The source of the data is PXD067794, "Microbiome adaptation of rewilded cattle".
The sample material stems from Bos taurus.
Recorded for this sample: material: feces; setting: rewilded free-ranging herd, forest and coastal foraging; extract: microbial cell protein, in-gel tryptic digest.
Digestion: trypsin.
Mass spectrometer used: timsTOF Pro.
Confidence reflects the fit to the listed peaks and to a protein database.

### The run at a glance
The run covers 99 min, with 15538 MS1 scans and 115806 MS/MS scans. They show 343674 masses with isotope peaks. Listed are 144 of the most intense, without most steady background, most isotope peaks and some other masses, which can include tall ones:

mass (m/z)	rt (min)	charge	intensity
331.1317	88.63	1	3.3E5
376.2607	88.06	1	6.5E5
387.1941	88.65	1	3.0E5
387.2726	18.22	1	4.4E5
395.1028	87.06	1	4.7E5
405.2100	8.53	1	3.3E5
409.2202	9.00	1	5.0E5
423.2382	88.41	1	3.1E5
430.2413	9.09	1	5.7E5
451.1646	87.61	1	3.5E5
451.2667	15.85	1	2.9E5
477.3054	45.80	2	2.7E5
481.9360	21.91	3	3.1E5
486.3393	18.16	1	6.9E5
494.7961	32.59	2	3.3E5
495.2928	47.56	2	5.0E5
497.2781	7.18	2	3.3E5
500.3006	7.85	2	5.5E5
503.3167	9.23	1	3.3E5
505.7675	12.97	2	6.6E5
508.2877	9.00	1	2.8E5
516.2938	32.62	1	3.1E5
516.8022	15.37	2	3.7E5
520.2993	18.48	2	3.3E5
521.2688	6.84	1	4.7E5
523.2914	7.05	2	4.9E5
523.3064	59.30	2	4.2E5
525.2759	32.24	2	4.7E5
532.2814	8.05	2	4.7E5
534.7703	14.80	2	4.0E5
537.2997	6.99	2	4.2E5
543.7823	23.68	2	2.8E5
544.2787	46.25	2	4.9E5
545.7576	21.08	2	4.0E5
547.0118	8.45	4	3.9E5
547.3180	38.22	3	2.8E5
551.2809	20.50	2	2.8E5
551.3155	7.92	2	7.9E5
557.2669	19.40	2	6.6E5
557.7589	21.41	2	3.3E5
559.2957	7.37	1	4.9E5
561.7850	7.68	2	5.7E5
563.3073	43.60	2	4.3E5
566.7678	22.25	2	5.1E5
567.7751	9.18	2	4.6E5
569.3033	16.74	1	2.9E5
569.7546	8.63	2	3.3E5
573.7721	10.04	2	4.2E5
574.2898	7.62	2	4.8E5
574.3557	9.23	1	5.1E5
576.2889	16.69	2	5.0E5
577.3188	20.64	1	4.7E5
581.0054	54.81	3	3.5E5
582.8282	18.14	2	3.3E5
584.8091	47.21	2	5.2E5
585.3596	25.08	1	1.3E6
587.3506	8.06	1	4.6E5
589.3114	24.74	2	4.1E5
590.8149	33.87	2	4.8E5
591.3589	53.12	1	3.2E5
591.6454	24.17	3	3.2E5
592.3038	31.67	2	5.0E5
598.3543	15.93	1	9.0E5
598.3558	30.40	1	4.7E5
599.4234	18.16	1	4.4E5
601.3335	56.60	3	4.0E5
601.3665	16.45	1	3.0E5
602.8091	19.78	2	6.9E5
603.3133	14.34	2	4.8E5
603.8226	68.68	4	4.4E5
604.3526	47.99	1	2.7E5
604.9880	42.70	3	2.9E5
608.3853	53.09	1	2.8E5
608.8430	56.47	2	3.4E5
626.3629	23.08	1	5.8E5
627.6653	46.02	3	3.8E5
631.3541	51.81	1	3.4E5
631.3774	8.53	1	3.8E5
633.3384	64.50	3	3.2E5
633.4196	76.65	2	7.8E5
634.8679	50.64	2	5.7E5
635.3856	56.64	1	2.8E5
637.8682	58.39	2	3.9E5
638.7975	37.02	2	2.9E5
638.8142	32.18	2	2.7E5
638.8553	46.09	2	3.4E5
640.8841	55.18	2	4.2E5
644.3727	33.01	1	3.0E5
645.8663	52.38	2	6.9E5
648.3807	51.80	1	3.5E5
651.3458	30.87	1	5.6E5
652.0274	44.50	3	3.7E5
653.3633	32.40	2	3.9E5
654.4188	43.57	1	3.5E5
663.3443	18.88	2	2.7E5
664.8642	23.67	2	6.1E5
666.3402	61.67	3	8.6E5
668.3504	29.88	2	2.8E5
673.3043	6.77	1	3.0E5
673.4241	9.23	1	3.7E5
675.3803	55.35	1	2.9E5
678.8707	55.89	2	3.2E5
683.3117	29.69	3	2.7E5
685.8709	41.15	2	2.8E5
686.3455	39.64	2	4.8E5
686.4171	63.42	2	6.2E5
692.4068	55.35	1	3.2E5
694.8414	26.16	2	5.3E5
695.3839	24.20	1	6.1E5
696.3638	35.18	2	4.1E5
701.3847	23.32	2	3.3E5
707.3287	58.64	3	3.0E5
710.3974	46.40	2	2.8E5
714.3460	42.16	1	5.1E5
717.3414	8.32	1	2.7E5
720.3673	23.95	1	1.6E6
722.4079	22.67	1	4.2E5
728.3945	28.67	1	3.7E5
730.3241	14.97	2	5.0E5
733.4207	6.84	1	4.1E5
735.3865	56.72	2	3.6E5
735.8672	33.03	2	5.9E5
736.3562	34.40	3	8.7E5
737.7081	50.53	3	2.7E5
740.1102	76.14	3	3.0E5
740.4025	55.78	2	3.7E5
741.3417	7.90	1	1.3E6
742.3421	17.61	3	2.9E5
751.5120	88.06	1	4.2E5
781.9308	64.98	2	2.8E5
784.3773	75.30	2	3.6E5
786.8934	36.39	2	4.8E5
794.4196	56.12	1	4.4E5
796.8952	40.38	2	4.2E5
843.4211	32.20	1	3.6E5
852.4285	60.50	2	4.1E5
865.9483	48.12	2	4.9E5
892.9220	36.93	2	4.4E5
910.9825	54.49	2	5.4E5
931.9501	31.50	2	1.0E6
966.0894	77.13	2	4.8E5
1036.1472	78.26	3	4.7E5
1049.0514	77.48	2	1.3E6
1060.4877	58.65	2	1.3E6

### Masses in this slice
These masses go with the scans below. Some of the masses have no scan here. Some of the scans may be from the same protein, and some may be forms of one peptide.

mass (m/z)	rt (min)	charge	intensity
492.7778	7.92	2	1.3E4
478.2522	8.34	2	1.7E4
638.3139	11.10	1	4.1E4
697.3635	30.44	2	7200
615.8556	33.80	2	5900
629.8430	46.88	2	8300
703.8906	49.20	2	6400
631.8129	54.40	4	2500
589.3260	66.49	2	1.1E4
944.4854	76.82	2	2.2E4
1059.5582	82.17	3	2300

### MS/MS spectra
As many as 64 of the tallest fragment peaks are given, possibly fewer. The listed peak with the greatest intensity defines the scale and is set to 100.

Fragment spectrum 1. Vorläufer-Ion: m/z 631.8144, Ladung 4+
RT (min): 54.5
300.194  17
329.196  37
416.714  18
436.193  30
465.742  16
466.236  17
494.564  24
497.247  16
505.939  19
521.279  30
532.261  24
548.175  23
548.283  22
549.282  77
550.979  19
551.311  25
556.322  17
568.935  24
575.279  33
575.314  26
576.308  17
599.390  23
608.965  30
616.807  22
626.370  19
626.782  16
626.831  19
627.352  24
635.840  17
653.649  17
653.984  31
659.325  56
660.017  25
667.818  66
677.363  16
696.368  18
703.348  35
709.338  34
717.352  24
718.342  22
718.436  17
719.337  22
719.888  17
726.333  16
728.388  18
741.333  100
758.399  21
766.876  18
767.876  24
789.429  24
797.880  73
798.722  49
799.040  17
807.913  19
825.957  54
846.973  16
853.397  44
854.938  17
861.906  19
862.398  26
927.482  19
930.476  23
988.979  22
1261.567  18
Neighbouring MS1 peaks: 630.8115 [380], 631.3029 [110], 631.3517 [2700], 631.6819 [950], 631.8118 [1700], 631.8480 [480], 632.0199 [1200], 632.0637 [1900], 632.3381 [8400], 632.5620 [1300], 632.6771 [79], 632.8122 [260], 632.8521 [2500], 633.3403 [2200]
Putative IDs: {"SHNPIPGVQLM[Oxidation]GM[Oxidation]GFHFLAGEPR": "highly likely, 90%"}
Peaks accounted for:
  436.193 b_4
  465.742 b_9++
  494.564 y_13+++
  521.279 a_5
  532.261 y_14+++
  549.282 b_5
  659.325 y_18+++
  667.818 y_12++
  703.348 b_7
  709.338 y_13-CH4SO++
  726.333 b_14++
  741.333 y_13++
  789.429 y_7
  797.880 y_14++
  853.397 y_15-NH3++
  861.906 y_15++
  930.476 b_9

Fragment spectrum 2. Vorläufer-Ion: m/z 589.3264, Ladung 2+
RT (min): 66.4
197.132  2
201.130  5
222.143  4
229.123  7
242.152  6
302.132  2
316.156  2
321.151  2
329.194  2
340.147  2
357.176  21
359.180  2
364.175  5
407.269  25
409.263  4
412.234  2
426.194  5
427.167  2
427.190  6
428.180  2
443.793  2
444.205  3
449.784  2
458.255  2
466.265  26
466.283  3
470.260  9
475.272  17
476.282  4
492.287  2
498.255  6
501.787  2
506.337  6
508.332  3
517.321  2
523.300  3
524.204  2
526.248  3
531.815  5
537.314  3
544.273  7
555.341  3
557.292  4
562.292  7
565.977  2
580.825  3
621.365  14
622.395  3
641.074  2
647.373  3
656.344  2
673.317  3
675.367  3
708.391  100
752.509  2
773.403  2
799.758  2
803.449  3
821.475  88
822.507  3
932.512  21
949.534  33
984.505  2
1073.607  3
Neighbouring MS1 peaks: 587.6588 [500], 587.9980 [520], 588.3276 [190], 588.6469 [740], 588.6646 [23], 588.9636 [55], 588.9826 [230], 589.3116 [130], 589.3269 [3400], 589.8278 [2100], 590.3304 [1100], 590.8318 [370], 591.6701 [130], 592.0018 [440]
Putative IDs: {"DLQLSDVFLK": "almost certain, 99%"}
Peaks accounted for:
  242.152 internal LQ
  302.132 internal SDV
  340.147 b_3-NH3
  357.176 b_3
  407.269 y_3
  444.205 internal QLSD
  466.265 y_8-H2O++
  470.260 b_4
  475.272 y_8++
  506.337 y_4
  523.300 y_9-NH3++
  531.815 y_9++
  557.292 b_5
  621.365 y_5
  708.391 y_6
  821.475 y_7
  932.512 y_8-NH3
  949.534 y_8

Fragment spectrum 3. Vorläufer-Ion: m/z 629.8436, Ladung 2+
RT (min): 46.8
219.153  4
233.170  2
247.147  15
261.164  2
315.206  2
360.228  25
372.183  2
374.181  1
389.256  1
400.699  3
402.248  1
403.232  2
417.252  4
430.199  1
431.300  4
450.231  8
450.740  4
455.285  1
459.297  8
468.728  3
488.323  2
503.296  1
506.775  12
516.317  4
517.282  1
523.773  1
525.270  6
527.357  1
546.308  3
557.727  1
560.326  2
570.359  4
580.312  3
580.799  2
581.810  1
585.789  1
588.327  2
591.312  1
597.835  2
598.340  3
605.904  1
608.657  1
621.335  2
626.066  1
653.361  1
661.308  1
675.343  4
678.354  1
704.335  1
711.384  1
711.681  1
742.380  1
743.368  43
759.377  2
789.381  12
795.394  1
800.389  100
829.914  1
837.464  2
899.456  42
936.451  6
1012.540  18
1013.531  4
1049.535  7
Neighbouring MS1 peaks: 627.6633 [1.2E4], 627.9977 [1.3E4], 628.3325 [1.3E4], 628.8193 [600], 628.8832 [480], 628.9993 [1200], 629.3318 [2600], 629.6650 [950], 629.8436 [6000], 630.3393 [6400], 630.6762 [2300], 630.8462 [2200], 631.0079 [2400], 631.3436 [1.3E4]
Putative IDs: {"VFLVGPEDGGIR": "almost certain, 99%"}
Peaks accounted for:
  219.153 a_2
  247.147 b_2
  360.228 b_3
  372.183 y_7++
  400.699 y_8++
  402.248 y_4
  417.252 internal FLVG
  431.300 a_4
  450.231 y_9++
  459.297 b_4
  488.323 a_5
  506.775 y_10++
  516.317 b_5
  580.312 y_11++
  621.335 precursor-NH3++
  743.368 y_7
  800.389 y_8
  899.456 y_9
  1012.540 y_10

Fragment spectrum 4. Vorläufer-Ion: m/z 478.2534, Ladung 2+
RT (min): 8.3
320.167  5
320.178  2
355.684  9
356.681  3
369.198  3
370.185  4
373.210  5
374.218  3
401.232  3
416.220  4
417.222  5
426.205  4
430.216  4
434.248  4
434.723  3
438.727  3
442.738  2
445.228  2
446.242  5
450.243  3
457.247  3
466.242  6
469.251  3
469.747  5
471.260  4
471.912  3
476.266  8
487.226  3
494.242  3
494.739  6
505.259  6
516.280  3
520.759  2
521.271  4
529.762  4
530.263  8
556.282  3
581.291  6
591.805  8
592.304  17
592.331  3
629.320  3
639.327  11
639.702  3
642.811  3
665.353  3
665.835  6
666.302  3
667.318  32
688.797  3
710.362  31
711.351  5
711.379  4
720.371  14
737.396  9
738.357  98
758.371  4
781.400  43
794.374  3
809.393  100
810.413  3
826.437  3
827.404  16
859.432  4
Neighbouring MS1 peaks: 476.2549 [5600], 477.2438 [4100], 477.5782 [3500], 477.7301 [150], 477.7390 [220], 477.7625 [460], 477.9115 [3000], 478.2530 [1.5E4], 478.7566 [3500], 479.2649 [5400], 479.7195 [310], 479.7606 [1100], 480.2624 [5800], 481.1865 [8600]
Putative IDs: {"AFREYAAK": "almost certain, 99%"}
Peaks accounted for:
  369.198 y_6++
  442.738 y_7++
  469.251 precursor-H2O++
  469.747 precursor-NH3++
  487.226 b_4-NH3
  581.291 y_5
  639.327 a_5
  667.318 b_5
  710.362 a_6
  720.371 y_6-NH3
  737.396 y_6
  738.357 b_6
  781.400 a_7
  809.393 b_7

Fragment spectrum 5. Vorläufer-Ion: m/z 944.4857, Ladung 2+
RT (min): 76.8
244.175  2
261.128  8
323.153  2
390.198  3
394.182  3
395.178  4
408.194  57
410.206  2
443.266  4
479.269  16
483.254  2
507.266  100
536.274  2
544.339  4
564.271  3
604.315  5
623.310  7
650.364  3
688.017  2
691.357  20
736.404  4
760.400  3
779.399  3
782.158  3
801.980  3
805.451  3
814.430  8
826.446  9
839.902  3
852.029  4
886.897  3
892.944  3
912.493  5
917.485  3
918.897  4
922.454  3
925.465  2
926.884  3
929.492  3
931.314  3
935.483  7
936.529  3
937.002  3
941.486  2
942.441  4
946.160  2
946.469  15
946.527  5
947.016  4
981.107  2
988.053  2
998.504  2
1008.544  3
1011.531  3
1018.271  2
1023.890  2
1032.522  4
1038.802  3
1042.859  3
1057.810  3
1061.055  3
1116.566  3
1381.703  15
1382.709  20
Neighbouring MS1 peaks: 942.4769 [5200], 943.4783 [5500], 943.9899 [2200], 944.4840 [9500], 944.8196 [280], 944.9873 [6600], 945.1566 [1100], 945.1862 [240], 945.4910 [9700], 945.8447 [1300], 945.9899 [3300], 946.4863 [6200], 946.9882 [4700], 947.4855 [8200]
Putative IDs: {"M[Oxidation]IFVPSSLNFLSLM[Oxidation]EK": "almost certain, 99%"}
Peaks accounted for:
  261.128 b_2
  408.194 b_3
  443.266 b_4-CH4SO
  479.269 a_4
  507.266 b_4
  536.274 y_4
  604.315 b_5
  623.310 y_5
  691.357 b_6
  736.404 y_6
  814.430 y_14++
  912.493 precursor-CH4SO++
  935.483 precursor-H2O++
  1381.703 y_12
  1382.709 y_12 13C

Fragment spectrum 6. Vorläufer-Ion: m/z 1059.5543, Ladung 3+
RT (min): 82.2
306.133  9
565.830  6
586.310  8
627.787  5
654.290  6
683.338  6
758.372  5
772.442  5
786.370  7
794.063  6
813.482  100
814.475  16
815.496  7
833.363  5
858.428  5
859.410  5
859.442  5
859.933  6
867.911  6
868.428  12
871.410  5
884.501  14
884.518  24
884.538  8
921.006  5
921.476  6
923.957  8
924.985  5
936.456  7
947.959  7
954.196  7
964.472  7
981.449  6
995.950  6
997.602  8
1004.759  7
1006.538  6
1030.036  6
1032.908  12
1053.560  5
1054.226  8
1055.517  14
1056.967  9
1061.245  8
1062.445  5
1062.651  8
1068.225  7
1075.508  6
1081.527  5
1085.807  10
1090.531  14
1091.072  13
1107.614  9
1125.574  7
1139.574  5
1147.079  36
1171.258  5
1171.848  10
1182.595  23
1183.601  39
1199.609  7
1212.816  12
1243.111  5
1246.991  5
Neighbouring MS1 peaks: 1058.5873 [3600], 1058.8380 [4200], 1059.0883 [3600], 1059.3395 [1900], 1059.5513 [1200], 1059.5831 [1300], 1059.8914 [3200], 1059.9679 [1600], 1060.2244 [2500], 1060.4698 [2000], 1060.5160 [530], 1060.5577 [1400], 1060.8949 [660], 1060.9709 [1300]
Putative IDs: {"VFSDW[Oxidation]LESVKENPSVIDFALAPITDLVR": "less likely, 30%"}
Peaks accounted for:
  586.310 y_5-NH3
  813.482 y_7
  858.428 b_15-H2O++
  884.518 y_8
  921.006 y_17++
  923.957 b_16++
  997.602 y_9
  1053.560 precursor-H2O+++
  1081.527 b_19-H2O++
  1090.531 b_19++
  1147.079 b_20++
  1182.595 b_21++

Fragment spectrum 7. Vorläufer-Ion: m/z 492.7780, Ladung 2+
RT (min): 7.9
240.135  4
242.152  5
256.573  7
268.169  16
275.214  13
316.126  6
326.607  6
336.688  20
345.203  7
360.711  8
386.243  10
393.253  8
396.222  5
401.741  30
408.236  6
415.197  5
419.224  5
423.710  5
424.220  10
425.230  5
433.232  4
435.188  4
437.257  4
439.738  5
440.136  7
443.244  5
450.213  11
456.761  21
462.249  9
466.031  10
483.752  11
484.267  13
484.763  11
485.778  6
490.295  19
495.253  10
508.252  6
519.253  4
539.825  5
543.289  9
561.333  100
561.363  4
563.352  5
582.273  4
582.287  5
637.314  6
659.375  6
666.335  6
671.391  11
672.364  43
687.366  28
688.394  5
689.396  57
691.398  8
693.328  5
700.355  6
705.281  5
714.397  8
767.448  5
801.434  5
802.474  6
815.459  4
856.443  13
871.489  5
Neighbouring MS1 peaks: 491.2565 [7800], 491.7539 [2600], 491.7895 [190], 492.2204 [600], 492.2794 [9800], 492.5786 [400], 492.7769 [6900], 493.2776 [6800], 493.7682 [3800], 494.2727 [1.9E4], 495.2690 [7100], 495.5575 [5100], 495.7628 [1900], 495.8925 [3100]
Putative IDs: {"[Gln->pyro-Glu]-QAIQASQKK": "almost certain, 99%"}
Peaks accounted for:
  268.169 a_3
  336.688 y_6-NH3++
  345.203 y_6++
  386.243 y_3-NH3
  396.222 a_4
  401.741 y_7++
  424.220 b_4
  437.257 y_8++
  484.267 precursor-NH3++
  490.295 y_4
  495.253 b_5
  561.333 y_5
  582.287 b_6
  671.391 y_6-H2O
  672.364 y_6-NH3
  689.396 y_6
  693.328 b_7-NH3
  802.474 y_7

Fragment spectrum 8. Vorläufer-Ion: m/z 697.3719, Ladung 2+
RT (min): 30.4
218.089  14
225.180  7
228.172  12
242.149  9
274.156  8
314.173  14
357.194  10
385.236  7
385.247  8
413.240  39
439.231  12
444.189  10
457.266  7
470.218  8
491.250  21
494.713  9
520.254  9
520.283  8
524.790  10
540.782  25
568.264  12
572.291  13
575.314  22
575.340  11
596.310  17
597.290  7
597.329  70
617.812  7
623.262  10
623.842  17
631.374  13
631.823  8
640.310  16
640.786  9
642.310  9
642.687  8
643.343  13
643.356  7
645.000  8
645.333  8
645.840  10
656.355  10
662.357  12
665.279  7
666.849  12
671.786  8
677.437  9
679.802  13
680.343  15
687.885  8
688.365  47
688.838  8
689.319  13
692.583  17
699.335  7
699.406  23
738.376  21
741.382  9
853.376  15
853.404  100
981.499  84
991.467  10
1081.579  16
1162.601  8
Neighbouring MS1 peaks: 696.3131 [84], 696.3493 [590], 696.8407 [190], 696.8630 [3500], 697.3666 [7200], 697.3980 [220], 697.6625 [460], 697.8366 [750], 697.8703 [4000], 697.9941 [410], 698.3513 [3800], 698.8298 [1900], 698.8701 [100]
Putative IDs: {"AELVKDYITEGR": "almost certain, 99%"}
Peaks accounted for:
  228.172 internal VK
  314.173 b_3
  385.247 a_4
  413.240 b_4
  491.250 y_8++
  540.782 y_9++
  575.314 y_5
  597.329 y_10++
  656.355 b_6
  688.365 precursor-H2O++
  738.376 y_6
  853.404 y_7
  981.499 y_8
  1162.601 b_10

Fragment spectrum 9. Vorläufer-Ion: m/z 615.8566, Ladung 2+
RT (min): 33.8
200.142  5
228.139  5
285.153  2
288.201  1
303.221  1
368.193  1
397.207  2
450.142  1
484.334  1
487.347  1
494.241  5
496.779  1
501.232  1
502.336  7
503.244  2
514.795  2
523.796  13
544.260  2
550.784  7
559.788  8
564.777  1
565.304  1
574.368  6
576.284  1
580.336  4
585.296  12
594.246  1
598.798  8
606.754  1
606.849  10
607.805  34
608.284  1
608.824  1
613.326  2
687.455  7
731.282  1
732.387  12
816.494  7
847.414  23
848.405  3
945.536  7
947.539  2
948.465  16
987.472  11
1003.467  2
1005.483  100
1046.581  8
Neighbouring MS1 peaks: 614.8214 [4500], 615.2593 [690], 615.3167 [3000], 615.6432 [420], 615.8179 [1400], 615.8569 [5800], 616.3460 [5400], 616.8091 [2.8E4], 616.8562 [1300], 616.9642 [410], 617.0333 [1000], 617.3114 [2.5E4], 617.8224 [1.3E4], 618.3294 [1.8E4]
Putative IDs: {"ALTEELSALKR": "almost certain, 99%"}
Peaks accounted for:
  397.207 b_4-H2O
  514.795 y_9-H2O++
  523.796 y_9++
  544.260 b_5
  574.368 y_5
  580.336 y_10++
  606.849 precursor-H2O++
  687.455 y_6
  816.494 y_7
  945.536 y_8
  1046.581 y_9

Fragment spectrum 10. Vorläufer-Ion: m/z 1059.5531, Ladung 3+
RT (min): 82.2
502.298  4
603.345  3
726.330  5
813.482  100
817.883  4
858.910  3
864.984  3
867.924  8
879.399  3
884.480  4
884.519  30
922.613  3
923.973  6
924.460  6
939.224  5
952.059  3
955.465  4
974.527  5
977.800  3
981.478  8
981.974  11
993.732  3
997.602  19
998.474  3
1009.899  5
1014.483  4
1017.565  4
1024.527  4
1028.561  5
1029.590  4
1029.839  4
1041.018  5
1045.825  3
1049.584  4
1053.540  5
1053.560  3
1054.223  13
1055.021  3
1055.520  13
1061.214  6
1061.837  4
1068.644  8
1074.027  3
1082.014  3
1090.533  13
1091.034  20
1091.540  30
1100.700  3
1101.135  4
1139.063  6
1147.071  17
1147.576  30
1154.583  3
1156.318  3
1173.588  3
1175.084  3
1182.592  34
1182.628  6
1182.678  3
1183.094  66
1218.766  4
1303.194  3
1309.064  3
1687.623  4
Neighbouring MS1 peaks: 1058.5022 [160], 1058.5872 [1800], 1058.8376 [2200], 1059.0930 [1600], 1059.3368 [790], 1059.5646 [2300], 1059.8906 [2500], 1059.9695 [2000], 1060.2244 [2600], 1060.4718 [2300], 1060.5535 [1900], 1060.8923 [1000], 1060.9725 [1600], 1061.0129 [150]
Putative IDs: {"VFSDW[Oxidation]LESVKENPSVIDFALAPITDLVR": "less likely, 35%"}
Peaks accounted for:
  502.298 y_4
  603.345 y_5
  813.482 y_7
  817.883 b_14++
  858.910 b_15-NH3++
  884.519 y_8
  923.973 b_16++
  981.478 b_17++
  981.974 b_17++ 13C
  997.602 y_9
  1049.584 y_19++
  1053.560 precursor-H2O+++
  1055.021 b_18++
  1068.644 y_10
  1082.014 b_19-NH3++
  1090.533 b_19++
  1091.034 b_19++ 13C
  1091.540 b_19++ 13C2
  1147.071 b_20++
  1147.576 b_20++ 13C
  1173.588 b_21-H2O++
  1182.592 b_21++
  1183.094 b_21++ 13C

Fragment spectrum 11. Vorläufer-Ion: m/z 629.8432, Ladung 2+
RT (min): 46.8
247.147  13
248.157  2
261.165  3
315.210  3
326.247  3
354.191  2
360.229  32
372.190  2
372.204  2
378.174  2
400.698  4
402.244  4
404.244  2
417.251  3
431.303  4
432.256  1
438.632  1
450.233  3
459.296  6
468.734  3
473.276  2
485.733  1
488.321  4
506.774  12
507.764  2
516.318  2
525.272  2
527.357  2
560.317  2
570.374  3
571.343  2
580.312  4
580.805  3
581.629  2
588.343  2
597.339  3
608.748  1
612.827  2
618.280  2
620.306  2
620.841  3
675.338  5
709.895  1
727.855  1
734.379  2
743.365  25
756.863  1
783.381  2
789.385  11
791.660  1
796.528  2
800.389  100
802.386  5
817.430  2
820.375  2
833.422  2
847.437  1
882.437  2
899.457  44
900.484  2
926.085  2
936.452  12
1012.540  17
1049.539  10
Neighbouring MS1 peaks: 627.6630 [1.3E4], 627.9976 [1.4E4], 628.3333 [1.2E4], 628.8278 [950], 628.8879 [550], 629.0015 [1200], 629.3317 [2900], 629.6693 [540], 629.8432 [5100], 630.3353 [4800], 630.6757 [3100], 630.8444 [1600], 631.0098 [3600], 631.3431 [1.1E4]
Same precursor as scan 3 and at about the same time. Shared peaks include that scan's y_7++, y_8, y_8++, y_9, y_9++, y_10, y_10++ and y_11++.
Putative IDs: {"VFLVGPEDGGIR": "almost certain, 99%"}
Peaks accounted for:
  247.147 b_2
  360.229 b_3
  372.190 y_7++
  400.698 y_8++
  402.244 y_4
  417.251 internal FLVG
  431.303 a_4
  450.233 y_9++
  459.296 b_4
  488.321 a_5
  506.774 y_10++
  516.318 b_5
  580.312 y_11++
  620.841 precursor-H2O++
  743.365 y_7
  800.389 y_8
  882.437 y_9-NH3
  899.457 y_9
  1012.540 y_10

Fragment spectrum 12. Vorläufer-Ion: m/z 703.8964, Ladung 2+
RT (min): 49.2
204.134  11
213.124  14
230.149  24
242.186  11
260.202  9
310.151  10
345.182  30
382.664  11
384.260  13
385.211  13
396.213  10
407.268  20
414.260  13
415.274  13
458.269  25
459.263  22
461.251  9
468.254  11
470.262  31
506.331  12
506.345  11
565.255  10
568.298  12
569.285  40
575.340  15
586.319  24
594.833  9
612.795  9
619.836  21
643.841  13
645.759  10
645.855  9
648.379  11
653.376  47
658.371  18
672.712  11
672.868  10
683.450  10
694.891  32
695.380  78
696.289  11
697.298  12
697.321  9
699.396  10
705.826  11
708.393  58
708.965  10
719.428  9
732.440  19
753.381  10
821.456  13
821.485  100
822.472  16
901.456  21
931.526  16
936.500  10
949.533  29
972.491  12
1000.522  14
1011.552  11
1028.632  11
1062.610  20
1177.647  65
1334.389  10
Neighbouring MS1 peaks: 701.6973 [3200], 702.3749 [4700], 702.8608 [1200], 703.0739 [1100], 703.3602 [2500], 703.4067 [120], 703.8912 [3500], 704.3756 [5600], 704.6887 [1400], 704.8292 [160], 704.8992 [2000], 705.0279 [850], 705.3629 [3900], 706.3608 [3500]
Relative to scan 2, this peptide measures about 229.14 Da heavier. Recurring here: scan 2's y_3, y_4, y_6, y_7 and y_8. Moved by the same mass: that scan's b_3 to 586.319 (b_5 here), b_4 to 699.396 (b_6 here).
Putative IDs: {"TKDLQLSDVFLK": "almost certain, 99%"}
Peaks accounted for:
  213.124 b_2-NH3
  230.149 b_2
  242.186 y_2-H2O
  260.202 y_2
  345.182 b_3
  385.211 b_7-NH3++
  407.268 y_3
  458.269 b_4
  470.262 internal DLQL
  506.331 y_4
  568.298 b_5-H2O
  569.285 b_5-NH3
  586.319 b_5
  653.376 y_11++
  694.891 precursor-H2O++
  695.380 precursor-NH3++
  699.396 b_6
  708.393 y_6
  821.485 y_7
  901.456 b_8
  931.526 y_8-H2O
  949.533 y_8
  1000.522 b_9
  1062.610 y_9
  1177.647 y_10

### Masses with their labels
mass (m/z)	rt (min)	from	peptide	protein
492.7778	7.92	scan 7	[Gln->pyro-Glu]-QAIQASQKK	C6
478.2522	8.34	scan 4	AFREYAAK	C6
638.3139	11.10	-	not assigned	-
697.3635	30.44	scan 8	AELVKDYITEGR	Butyrophilin family member (A2VE28)
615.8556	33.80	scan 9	ALTEELSALKR	HSD17B11
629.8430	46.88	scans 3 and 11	VFLVGPEDGGIR	Butyrophilin family member (A2VE28)
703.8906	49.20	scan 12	TKDLQLSDVFLK	C6
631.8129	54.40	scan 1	SHNPIPGVQLM[Oxidation]GM[Oxidation]GFHFLAGEPR	C6
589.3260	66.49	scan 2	DLQLSDVFLK	C6
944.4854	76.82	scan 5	M[Oxidation]IFVPSSLNFLSLM[Oxidation]EK	HSD17B11
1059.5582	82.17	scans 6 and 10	VFSDW[Oxidation]LESVKENPSVIDFALAPITDLVR (only a guess)	C6, if the peptide is right

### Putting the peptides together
- Scans 1, 2, 4, 7 and 12: 5 peptides of Complement component C6 (C6, Q29RU4). These scans cover residues 183-205, 301-309, 329-340 and 510-517 of its 932 residues. Scans 6 and 10 may belong here too.
- Scans 3, 8 and 11: 2 peptides of Butyrophilin family member (LOC525599, A2VE28). These scans cover residues 95-106 and 150-161 of its 543 residues.
- Scans 5 and 9: 2 peptides of Estradiol 17-beta-dehydrogenase 11 (HSD17B11, Q2KIS5). These scans cover residues 214-224 and 272-287 of its 316 residues.